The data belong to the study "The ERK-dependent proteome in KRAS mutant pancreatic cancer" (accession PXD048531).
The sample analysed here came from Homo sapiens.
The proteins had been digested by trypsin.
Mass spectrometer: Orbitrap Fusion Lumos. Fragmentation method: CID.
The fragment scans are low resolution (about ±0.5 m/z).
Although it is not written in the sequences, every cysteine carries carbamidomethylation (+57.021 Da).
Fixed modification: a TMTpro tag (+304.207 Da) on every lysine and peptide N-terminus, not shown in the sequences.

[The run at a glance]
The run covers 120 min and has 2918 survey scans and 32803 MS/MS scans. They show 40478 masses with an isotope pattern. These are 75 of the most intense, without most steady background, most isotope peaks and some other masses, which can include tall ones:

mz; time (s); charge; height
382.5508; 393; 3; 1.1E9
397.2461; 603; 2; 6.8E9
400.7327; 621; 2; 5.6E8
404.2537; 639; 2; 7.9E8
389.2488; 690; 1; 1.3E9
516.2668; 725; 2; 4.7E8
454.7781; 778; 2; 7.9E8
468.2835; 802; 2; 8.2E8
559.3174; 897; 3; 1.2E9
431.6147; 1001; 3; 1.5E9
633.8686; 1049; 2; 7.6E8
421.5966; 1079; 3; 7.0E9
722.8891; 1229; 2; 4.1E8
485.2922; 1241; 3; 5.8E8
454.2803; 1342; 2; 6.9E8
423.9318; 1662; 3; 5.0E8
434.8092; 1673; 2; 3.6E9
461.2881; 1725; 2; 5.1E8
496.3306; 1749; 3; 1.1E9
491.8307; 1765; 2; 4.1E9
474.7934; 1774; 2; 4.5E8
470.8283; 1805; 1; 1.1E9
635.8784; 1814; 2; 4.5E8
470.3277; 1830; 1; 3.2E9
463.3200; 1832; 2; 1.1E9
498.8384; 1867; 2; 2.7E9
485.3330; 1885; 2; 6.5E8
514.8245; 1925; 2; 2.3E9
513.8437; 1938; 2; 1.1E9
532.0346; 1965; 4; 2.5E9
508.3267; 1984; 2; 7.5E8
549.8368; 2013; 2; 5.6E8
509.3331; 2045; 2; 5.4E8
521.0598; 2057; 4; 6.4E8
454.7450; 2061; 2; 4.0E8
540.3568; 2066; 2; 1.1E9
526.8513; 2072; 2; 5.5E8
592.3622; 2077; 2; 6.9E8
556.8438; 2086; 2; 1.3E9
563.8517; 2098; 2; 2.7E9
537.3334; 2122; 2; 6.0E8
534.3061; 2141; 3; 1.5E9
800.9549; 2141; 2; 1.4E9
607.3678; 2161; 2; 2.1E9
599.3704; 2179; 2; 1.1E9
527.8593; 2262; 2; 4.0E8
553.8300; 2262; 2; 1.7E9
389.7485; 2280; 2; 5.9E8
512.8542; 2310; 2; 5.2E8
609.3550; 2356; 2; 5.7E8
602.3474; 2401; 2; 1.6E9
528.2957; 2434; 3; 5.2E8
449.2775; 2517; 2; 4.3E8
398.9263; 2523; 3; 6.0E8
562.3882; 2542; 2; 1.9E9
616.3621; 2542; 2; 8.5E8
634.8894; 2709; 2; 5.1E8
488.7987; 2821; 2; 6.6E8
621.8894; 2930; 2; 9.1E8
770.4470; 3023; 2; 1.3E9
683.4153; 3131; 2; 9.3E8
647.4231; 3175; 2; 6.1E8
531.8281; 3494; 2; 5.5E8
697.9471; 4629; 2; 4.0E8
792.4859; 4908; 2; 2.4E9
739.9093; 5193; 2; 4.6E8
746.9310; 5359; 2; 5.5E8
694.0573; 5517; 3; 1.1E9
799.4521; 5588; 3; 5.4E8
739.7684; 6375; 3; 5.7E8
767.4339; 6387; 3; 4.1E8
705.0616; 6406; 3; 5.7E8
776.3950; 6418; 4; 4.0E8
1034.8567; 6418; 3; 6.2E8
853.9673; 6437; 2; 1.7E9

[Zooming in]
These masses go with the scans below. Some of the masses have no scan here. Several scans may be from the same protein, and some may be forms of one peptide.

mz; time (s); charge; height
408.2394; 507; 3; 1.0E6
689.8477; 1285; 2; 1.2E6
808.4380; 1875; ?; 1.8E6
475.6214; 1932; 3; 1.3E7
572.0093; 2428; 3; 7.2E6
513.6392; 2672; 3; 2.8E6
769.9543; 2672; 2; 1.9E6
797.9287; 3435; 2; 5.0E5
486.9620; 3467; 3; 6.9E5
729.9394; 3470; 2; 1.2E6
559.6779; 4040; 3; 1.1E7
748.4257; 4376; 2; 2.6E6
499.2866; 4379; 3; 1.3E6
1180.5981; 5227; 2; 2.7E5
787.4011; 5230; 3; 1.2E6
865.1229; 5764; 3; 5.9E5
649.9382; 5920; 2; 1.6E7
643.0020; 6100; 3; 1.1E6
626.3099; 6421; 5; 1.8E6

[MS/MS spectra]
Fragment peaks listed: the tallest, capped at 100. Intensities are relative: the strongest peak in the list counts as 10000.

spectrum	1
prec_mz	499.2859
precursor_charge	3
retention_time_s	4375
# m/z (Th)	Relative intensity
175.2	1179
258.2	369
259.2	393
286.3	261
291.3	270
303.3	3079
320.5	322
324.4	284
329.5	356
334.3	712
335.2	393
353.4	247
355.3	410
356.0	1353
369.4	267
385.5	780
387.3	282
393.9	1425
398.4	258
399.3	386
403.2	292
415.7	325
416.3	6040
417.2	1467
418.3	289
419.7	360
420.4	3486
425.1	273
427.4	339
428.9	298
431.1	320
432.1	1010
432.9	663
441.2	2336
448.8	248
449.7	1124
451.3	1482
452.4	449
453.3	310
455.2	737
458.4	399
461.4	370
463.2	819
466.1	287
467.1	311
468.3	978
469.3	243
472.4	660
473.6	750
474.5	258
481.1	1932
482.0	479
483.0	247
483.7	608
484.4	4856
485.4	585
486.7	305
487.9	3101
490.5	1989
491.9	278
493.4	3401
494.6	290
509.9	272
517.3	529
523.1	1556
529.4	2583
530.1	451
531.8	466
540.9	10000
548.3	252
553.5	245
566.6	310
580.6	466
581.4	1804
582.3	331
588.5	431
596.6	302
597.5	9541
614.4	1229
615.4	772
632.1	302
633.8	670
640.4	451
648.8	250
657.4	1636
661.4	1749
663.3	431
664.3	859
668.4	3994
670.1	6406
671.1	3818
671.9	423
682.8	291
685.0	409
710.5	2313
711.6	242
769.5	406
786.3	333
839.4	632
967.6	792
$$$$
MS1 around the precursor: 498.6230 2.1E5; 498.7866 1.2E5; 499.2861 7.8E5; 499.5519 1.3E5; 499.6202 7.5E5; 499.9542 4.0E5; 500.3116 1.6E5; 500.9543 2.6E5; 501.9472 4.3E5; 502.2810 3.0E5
Assignment: YIEEQLLQR 0.99
From: ADP-ribosylation factor-like protein 2-binding protein (ARL2BP, Q9Y2Y0)
Peak identities:
mz,ion
175.2,y1
303.3,y2
356.0,b3++
393.9,y6++
416.3,y3
417.2,y3 M+1
420.4,b4++
449.7,y7-NH3++ or y7-H2O++
468.3,b1
469.3,b1 M+1
484.4,b5++
493.4,precursor-H2O+++
529.4,y4
540.9,b6++
581.4,b2
582.3,b2 M+1
597.5,b7++
657.4,y5
661.4,b8++
710.5,b3
711.6,b3 M+1
839.4,b4
967.6,b5

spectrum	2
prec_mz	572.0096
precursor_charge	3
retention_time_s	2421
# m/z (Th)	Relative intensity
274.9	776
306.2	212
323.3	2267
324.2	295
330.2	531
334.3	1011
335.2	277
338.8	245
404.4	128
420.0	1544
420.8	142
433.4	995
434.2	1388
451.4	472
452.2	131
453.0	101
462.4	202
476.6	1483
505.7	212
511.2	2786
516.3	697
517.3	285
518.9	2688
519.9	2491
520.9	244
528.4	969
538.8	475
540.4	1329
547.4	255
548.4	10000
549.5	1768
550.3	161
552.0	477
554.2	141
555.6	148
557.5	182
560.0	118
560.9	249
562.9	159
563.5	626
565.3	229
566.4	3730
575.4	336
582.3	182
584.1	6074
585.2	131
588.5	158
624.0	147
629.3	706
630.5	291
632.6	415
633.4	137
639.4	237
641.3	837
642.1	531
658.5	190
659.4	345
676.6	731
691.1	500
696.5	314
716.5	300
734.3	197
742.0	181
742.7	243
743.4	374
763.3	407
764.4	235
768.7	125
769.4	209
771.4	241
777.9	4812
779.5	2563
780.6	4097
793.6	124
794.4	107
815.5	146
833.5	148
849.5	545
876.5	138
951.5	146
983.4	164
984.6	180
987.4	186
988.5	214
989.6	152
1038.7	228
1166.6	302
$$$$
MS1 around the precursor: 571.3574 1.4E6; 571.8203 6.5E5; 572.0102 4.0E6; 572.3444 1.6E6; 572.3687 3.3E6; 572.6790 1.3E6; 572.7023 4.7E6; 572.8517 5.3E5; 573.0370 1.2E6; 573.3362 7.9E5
Assignment: EIFGRIQDK 0.90
From: Spectrin beta chain, non-erythrocytic 1 (SPTBN1, Q01082)
Peak identities:
mz,ion
433.4,y1-H2O
434.2,b1
451.4,y1
511.2,y6++ or b6++
547.4,b2
548.4,y2-H2O
549.5,y2-H2O M+1
584.1,y7++
641.3,y8++

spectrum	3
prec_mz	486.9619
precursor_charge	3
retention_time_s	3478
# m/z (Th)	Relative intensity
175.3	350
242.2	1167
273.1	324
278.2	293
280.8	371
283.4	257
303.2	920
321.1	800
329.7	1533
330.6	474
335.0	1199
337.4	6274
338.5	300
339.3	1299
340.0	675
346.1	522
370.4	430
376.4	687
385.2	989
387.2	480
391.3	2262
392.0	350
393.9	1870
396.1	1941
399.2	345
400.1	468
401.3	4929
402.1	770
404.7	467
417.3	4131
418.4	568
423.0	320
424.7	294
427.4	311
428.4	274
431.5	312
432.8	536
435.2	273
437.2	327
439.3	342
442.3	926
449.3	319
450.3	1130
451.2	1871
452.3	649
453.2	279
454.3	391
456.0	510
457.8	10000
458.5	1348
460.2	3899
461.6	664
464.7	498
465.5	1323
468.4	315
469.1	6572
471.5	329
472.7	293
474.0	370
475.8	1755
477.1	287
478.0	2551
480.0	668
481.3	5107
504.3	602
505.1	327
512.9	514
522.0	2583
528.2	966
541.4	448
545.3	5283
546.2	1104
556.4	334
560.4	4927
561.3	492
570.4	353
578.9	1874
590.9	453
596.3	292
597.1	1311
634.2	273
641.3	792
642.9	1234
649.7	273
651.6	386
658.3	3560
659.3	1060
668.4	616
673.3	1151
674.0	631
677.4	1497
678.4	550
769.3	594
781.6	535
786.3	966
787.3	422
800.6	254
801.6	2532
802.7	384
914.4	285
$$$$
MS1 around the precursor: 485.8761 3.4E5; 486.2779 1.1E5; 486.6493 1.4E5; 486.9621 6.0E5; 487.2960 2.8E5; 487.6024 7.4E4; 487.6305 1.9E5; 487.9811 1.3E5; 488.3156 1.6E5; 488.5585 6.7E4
Assignment: ALALQLQNQR 0.99
From: Sentrin-specific protease 1 (SENP1, Q9P0U3)
Peak identities:
mz,ion
303.2,y2
329.7,y5++
337.4,b4++
393.9,y6++
399.2,y3-H2O
401.3,b5++
417.3,y3
418.4,y3 M+1
450.3,y7++
457.8,b6++
481.3,precursor-H2O+++
522.0,b7++
545.3,y4
546.2,y4 M+1
560.4,b3
561.3,b3 M+1
578.9,b8++
642.9,b9++
658.3,y5
659.3,y5 M+1
673.3,b4
801.6,b5
802.7,b5 M+1

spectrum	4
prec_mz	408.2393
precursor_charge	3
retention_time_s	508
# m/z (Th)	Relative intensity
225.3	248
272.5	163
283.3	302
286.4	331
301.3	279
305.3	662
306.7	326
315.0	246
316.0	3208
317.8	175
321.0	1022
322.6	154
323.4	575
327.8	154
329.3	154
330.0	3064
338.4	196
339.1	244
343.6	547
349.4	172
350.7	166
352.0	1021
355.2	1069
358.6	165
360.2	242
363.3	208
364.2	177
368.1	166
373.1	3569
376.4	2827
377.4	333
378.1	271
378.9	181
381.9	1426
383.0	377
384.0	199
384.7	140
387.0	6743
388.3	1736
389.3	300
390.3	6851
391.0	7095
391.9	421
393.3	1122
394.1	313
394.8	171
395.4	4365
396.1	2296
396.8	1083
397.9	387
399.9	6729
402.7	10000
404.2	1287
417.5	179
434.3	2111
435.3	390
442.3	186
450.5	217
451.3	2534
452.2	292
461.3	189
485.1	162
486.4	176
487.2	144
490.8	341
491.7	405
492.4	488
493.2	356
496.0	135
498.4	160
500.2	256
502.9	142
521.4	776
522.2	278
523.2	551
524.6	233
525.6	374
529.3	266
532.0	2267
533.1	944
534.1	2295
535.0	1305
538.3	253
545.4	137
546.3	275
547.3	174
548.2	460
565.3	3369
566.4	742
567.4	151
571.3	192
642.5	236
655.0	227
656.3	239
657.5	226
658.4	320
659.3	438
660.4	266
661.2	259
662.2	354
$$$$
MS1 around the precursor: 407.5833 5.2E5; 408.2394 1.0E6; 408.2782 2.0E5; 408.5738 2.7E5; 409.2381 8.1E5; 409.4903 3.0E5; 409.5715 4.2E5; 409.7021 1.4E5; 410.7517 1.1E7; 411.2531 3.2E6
Assignment: unassigned

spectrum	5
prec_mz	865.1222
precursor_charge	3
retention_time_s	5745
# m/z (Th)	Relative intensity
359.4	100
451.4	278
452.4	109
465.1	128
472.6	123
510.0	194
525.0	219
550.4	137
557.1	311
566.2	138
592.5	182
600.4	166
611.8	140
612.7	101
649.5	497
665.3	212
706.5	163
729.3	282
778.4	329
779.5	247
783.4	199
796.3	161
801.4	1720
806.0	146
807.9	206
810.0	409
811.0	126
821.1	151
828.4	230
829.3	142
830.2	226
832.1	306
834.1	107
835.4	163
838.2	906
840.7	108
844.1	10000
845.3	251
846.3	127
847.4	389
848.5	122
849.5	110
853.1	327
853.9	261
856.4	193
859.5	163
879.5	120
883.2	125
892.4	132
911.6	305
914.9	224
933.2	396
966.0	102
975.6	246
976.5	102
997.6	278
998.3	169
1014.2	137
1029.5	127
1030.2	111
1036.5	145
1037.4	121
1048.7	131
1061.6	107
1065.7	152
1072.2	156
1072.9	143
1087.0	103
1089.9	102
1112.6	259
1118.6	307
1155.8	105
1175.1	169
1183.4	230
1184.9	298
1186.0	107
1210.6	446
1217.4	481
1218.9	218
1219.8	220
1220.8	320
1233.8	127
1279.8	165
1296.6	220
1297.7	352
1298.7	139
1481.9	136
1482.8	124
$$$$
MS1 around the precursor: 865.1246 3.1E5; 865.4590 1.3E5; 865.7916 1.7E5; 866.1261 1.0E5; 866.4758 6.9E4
Assignment: CTVIGGSGFLGQHM[Oxidation]VEQLLAR 0.99
From: Sterol-4-alpha-carboxylate 3-dehydrogenase, decarboxylating (NSDHL, Q15738)
Peak identities:
mz,ion
649.5,y11++
665.3,b3
729.3,y6
778.4,b4
807.9,y14++
810.0,b13++
828.4,y7
829.3,y7 M+1
933.2,b15++
975.6,y8
976.5,y8 M+1
997.6,b16++
1112.6,y9
1183.4,b9
1296.6,b10
1297.7,y11
1298.7,y11 M+1

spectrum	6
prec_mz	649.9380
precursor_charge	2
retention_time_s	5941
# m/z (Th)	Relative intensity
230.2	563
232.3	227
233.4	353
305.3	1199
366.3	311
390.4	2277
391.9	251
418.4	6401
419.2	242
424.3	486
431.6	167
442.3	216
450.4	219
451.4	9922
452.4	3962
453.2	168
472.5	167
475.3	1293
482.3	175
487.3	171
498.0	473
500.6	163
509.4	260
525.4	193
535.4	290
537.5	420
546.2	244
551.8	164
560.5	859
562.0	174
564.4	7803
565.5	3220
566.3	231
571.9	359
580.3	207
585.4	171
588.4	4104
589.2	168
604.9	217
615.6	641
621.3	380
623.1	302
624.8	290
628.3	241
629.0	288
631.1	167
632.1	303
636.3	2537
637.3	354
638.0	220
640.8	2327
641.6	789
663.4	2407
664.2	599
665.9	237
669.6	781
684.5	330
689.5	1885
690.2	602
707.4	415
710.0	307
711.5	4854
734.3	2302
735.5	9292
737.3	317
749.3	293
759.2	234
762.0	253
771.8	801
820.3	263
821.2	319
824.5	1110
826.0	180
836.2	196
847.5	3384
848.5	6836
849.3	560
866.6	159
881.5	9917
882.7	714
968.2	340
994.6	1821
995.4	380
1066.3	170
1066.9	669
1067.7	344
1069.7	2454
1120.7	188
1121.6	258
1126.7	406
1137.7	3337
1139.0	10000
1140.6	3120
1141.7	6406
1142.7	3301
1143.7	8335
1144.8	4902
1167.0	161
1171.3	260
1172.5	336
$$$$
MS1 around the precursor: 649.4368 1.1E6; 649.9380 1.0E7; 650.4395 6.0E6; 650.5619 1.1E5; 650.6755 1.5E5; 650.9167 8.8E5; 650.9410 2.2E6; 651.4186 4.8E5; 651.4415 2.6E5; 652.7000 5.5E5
Assignment: unidentified

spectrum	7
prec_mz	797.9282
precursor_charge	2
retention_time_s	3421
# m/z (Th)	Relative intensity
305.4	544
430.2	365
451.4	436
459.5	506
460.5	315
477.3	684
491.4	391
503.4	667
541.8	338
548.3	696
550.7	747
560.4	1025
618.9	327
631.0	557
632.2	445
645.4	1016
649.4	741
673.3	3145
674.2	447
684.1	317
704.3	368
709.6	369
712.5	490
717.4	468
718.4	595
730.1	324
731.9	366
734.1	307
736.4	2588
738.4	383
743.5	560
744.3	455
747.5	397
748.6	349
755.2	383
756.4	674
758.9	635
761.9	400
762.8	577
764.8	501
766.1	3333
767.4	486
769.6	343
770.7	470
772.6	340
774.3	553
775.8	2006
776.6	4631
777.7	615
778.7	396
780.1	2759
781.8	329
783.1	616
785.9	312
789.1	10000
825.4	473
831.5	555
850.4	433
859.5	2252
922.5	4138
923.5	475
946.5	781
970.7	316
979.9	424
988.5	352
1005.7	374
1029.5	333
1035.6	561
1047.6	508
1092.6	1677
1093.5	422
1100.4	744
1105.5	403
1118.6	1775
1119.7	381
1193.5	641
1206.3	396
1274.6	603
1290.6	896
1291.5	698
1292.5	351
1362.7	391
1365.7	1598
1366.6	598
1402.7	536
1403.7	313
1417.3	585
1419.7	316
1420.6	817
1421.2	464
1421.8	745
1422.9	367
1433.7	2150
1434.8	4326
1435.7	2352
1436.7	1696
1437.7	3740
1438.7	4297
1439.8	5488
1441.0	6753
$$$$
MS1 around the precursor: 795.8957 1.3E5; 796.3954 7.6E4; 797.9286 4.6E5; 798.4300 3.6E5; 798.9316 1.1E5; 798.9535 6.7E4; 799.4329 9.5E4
Assignment: PTGLWSTASSQR 0.99
From: LIM domain-containing protein 1 (LIMD1, Q9UGP4)
Peak identities:
mz,ion
477.3,y4
503.4,b2
548.3,y5
560.4,b3
645.4,a4
649.4,y6
673.3,b4
674.2,b4 M+1
718.4,y7-H2O
736.4,y7
789.1,precursor-H2O++
831.5,a5
859.5,b5
922.5,y8
923.5,y8 M+1
946.5,b6
1029.5,b7-H2O
1035.6,y9
1047.6,b7
1092.6,y10
1093.5,y10 M+1
1118.6,b8
1119.7,b8 M+1
1193.5,y11
1274.6,b10-H2O
1402.7,b11-H2O
1420.6,b11

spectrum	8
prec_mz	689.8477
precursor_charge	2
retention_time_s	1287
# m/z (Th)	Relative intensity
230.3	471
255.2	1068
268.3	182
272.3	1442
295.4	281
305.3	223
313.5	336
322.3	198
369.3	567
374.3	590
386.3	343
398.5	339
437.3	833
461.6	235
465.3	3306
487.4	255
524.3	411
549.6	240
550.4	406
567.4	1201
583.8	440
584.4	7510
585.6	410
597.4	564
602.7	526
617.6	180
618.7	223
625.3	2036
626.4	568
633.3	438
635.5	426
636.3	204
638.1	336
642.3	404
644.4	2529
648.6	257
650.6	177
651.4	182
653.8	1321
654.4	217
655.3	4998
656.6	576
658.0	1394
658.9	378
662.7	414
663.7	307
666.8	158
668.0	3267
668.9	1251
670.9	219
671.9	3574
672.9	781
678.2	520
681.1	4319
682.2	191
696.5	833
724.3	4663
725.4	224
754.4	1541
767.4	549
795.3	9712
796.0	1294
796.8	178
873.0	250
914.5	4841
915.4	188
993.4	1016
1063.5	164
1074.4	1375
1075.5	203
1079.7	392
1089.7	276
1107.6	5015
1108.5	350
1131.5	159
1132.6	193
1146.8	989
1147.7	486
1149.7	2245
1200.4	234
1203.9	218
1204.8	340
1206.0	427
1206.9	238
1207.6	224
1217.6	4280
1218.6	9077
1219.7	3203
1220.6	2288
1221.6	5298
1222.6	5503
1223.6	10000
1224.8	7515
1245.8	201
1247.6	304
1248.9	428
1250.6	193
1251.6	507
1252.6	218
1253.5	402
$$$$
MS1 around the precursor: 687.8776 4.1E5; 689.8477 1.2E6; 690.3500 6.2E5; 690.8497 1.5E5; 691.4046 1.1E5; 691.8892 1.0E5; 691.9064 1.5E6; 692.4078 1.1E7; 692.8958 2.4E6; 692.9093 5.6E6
Assignment: CCVAPTNPR 0.99
From: DNA replication licensing factor MCM6 (MCM6, Q14566)
Peak identities:
mz,ion
255.2,y2-NH3
272.3,y2
386.3,y3
437.3,a1
465.3,b1
487.4,y4
584.4,y5
585.6,y5 M+1
597.4,a2
625.3,b2
626.4,b2 M+1
655.3,y6
681.1,precursor-H2O++
696.5,a3
724.3,b3
725.4,b3 M+1
754.4,y7
795.3,b4
914.5,y8
915.4,y8 M+1
993.4,b6
1107.6,b7
1108.5,b7 M+1

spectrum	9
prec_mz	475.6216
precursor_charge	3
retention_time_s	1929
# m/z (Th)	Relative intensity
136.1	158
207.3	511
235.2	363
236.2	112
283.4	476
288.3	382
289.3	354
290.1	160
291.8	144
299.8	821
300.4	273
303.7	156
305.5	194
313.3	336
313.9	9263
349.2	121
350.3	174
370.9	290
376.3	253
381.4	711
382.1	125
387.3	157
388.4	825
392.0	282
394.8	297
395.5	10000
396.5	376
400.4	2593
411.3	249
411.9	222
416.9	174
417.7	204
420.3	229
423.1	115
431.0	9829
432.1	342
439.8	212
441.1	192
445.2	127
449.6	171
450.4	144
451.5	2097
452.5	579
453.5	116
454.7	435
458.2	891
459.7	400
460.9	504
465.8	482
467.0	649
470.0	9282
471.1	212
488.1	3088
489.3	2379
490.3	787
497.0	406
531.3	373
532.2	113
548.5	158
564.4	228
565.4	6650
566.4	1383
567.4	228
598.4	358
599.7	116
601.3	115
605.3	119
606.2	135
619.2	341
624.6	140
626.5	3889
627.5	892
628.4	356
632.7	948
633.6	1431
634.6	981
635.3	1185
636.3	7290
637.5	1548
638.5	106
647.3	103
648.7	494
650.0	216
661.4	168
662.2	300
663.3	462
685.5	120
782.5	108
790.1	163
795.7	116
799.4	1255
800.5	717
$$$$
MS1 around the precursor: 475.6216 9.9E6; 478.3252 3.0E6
Assignment: ALHYANK 0.99
From: T-complex protein 1 subunit theta (CCT8, P50990)
Peak identities:
mz,ion
313.9,b3++
376.3,b1
395.5,b4++
400.4,y4++
431.0,b5++
451.5,y1
452.5,y1 M+1
470.0,precursor-H2O+++
488.1,b6++
565.4,y2
566.4,y2 M+1
598.4,a3
626.5,b3
627.5,b3 M+1
636.3,y3
799.4,y4
800.5,y4 M+1

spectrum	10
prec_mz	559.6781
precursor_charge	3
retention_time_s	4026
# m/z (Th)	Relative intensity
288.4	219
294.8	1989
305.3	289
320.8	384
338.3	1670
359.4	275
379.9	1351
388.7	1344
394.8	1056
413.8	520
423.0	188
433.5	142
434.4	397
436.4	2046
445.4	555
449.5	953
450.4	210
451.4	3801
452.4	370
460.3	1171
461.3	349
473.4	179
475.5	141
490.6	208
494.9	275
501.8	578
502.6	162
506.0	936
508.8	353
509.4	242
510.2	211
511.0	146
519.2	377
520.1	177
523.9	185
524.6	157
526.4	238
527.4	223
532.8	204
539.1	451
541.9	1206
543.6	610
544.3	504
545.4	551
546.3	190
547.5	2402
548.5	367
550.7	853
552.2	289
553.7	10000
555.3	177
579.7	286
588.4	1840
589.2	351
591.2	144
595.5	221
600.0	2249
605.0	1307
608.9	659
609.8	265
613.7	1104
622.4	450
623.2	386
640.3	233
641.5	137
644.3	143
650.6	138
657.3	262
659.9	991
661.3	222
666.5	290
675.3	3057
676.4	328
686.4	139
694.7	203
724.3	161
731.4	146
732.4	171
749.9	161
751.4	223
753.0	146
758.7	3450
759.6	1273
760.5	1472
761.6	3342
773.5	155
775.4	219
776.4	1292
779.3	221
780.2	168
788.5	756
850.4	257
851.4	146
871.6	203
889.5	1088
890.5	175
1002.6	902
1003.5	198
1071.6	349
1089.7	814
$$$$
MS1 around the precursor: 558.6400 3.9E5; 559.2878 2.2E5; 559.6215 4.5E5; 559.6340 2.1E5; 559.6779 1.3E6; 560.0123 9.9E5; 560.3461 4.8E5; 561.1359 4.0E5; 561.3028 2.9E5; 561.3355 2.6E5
Assignment: EIQTLLSHK 0.99
From: Nucleolar protein 14 (NOP14, P78316)
Peak identities:
mz,ion
294.8,y2++
338.3,y3++ or b3++
379.9,b4-H2O++
388.7,b4++
394.8,y4++
436.4,b5-H2O++
445.4,b5++
451.4,y1 or y5++
545.4,b7++
553.7,precursor-H2O+++
588.4,y2
589.2,y2 M+1
605.0,b8-H2O++
622.4,y8++
675.3,y3 or b3
776.4,b4
788.5,y4
889.5,b5
890.5,b5 M+1
1002.6,b6 or y6
1071.6,b7-H2O
1089.7,b7

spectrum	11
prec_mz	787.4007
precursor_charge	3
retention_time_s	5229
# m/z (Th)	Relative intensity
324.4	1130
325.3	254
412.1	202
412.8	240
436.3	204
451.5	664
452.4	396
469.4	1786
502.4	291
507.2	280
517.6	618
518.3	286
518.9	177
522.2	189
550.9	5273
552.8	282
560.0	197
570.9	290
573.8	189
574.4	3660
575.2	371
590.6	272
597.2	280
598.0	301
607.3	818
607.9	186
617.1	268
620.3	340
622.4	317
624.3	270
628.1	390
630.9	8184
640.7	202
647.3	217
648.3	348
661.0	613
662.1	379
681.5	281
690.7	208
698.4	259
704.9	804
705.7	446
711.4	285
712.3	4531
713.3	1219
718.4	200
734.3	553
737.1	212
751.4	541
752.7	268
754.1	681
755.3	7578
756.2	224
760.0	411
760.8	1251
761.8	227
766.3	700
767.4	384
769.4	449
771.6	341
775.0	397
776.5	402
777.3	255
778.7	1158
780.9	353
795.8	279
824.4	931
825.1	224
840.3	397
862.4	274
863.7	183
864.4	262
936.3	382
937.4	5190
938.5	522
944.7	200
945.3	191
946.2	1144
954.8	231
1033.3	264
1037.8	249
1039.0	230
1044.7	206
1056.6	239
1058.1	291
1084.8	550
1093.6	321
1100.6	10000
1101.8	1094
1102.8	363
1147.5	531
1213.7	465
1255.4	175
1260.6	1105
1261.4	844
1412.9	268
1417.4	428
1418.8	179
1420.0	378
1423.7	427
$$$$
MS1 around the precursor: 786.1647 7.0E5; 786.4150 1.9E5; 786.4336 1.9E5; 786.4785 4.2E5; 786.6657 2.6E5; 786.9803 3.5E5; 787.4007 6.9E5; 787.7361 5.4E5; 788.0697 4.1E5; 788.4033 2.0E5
Assignment: CAACGLPILPPEGSDETIR 0.99
From: LIM domain-containing protein 1 (LIMD1, Q9UGP4)
Peak identities:
mz,ion
469.4,b6++
502.4,y9++
550.9,y10++
574.4,b8++
607.3,b3 or y11++
630.9,b9++
712.3,y13++
824.4,b5
864.4,b14++
937.4,b6
938.5,b6 M+1
1100.6,y10
1147.5,b8
1260.6,b9
1261.4,b9 M+1
1423.7,y13

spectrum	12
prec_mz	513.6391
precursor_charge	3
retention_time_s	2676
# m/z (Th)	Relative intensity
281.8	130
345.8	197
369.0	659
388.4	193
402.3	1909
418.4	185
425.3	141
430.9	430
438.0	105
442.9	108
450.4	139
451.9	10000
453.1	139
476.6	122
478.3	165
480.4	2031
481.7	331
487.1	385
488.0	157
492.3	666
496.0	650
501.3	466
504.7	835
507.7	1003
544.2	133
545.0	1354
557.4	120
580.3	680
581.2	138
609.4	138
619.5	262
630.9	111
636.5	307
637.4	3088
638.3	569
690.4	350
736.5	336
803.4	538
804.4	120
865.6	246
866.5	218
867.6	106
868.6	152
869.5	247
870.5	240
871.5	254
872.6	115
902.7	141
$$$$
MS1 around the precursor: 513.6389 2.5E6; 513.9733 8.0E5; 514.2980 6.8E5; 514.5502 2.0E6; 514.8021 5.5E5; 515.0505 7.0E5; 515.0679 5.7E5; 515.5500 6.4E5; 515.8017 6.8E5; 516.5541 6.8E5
Assignment: EQQLVGEK 0.99
From: Dystroglycan 1 (DAG1, Q14118)
Peak identities:
mz,ion
369.0,y4++
402.3,b4++
451.9,b5++
480.4,b6++ or y6-H2O++
507.7,precursor-H2O+++
545.0,b7++
580.3,y2
581.2,y2 M+1
619.5,y3-H2O
637.4,y3
638.3,y3 M+1
690.4,b3
736.5,y4
803.4,b4
804.4,b4 M+1

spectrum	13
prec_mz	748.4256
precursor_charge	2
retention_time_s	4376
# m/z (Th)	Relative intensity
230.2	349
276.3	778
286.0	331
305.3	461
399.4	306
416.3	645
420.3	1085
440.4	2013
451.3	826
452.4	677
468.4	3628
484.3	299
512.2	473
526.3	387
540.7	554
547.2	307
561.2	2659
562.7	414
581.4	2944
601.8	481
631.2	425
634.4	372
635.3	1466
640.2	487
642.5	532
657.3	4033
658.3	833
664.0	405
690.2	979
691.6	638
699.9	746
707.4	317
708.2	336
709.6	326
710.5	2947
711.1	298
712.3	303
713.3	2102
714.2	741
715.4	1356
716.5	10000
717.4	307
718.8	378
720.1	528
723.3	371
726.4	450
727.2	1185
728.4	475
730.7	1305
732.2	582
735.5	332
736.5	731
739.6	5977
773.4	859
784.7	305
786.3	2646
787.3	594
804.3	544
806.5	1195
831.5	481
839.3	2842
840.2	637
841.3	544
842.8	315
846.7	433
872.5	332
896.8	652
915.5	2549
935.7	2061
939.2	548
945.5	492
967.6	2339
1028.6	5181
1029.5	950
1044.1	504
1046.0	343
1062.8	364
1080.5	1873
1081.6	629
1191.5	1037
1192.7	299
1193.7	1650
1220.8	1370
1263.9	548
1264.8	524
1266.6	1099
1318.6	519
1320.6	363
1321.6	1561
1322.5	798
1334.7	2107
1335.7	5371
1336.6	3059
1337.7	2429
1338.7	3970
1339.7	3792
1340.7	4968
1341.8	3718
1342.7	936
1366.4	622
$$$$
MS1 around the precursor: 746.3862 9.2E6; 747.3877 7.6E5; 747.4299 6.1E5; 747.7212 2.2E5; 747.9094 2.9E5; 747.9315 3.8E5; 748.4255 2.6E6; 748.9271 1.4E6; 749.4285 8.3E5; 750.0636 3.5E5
Same neutral mass as scan 1, in a different charge state and at about the same time. The peaks in common include that scan's b1, b2, b3, b4, b5, y3 and y5.
Assignment: YIEEQLLQR 0.99
From: ADP-ribosylation factor-like protein 2-binding protein (ARL2BP, Q9Y2Y0)
Peak identities:
mz,ion
286.0,y2-NH3
416.3,y3
440.4,a1
468.4,b1
581.4,b2
657.3,y5
658.3,y5 M+1
710.5,b3
739.6,precursor-H2O++
786.3,y6
787.3,y6 M+1
839.3,b4
840.2,b4 M+1
915.5,y7
967.6,b5
1028.6,y8
1029.5,y8 M+1
1080.5,b6
1081.6,b6 M+1
1193.7,b7
1321.6,b8
1322.5,b8 M+1

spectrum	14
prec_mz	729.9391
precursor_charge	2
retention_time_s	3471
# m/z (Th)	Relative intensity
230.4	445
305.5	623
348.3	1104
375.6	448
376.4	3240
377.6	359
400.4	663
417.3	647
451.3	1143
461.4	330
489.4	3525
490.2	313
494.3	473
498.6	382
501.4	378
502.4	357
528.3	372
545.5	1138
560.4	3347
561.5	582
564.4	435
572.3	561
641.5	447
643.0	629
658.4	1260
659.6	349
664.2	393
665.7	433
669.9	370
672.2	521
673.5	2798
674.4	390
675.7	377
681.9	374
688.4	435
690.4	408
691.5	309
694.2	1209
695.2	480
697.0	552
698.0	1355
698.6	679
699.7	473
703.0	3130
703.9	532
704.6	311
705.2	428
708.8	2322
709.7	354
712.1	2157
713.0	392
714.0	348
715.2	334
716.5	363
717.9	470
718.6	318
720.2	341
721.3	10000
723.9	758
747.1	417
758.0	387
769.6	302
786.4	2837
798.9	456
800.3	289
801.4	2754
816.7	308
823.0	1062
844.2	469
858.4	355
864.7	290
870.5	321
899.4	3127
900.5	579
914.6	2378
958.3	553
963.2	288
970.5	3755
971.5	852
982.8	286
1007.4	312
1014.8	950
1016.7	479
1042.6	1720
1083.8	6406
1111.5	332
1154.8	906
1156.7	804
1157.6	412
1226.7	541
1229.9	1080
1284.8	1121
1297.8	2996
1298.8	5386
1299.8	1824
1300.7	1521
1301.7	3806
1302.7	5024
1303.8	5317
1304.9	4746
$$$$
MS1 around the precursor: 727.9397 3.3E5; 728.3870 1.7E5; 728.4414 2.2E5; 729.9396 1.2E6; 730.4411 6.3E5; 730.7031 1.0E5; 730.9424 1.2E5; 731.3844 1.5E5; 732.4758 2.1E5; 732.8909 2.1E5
Same neutral mass as scan 3, in a different charge state and at about the same time. Recurring here: scan 3's b3, b4, b5, y3, y4 and y5.
Assignment: ALALQLQNQR 0.99
From: Sentrin-specific protease 1 (SENP1, Q9P0U3)
Peak identities:
mz,ion
348.3,a1
376.4,b1
377.6,b1 M+1
417.3,y3
461.4,a2
489.4,b2
490.2,b2 M+1
528.3,y4-NH3
545.5,y4
560.4,b3
561.5,b3 M+1
658.4,y5
659.6,y5 M+1
673.5,b4
674.4,b4 M+1
721.3,precursor-H2O++
786.4,y6
801.4,b5
899.4,y7
900.5,y7 M+1
914.6,b6
970.5,y8
971.5,y8 M+1
1042.6,b7
1083.8,y9
1156.7,b8
1157.6,b8 M+1
1284.8,b9

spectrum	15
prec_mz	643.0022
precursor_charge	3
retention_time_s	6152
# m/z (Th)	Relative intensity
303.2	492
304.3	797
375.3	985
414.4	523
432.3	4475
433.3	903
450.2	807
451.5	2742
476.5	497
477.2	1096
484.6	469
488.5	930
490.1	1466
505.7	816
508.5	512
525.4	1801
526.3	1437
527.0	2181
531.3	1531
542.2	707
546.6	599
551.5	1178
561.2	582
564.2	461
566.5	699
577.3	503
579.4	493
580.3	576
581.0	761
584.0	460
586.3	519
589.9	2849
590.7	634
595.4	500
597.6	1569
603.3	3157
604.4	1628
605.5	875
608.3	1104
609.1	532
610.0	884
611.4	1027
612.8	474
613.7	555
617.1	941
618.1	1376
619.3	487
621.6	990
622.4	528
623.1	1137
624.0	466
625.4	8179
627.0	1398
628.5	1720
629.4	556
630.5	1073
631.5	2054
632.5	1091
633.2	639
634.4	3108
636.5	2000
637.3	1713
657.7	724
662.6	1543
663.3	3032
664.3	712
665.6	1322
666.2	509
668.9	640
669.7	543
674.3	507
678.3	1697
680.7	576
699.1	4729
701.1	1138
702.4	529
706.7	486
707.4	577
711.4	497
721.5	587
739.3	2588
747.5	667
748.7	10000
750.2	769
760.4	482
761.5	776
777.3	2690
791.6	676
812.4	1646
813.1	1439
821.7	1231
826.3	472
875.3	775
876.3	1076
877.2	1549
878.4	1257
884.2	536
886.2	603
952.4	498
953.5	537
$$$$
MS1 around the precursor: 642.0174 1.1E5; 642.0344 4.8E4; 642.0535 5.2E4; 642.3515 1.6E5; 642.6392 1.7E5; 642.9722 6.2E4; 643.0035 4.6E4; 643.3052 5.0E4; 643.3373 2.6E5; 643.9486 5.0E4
Assignment: AMTLQEAEAFVGAER 0.90
From: Plexin-B2 (PLXNB2, O15031)
Peak identities:
mz,ion
304.3,y2
375.3,y3 or y7++
432.3,y4
433.3,y4 M+1
525.4,b7++
531.3,y5
580.3,a3
589.9,b8++
608.3,b3
609.1,b3 M+1
625.4,b9++
678.3,y6
699.1,b10++
721.5,b4
748.7,b11++
812.4,b13++
877.2,b14++

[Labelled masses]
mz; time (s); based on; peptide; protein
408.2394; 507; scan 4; not assigned; -
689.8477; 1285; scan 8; CCVAPTNPR; MCM6
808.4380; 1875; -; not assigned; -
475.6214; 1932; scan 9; ALHYANK; CCT8
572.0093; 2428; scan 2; EIFGRIQDK; SPTBN1
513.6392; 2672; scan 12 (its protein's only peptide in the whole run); EQQLVGEK; DAG1 (rests on one peptide)
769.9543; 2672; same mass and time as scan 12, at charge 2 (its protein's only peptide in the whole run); EQQLVGEK; DAG1 (rests on one peptide)
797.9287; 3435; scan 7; PTGLWSTASSQR; LIMD1
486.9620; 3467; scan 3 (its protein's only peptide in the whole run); ALALQLQNQR; SENP1 (rests on one peptide)
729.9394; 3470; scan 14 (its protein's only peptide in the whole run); ALALQLQNQR; SENP1 (rests on one peptide)
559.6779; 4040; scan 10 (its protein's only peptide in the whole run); EIQTLLSHK; NOP14 (rests on one peptide)
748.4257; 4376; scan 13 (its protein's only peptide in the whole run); YIEEQLLQR; ARL2BP (rests on one peptide)
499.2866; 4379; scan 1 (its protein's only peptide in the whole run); YIEEQLLQR; ARL2BP (rests on one peptide)
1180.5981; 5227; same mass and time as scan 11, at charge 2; CAACGLPILPPEGSDETIR; LIMD1
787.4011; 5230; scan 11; CAACGLPILPPEGSDETIR; LIMD1
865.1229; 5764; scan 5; CTVIGGSGFLGQHM[Oxidation]VEQLLAR; NSDHL
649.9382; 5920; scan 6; not assigned; -
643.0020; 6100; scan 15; AMTLQEAEAFVGAER; PLXNB2
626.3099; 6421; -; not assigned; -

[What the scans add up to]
- Scans 7 and 11: 2 peptides of LIM domain-containing protein 1 (LIMD1, Q9UGP4). These scans cover residues 259-270 and 597-615 of its 676 residues.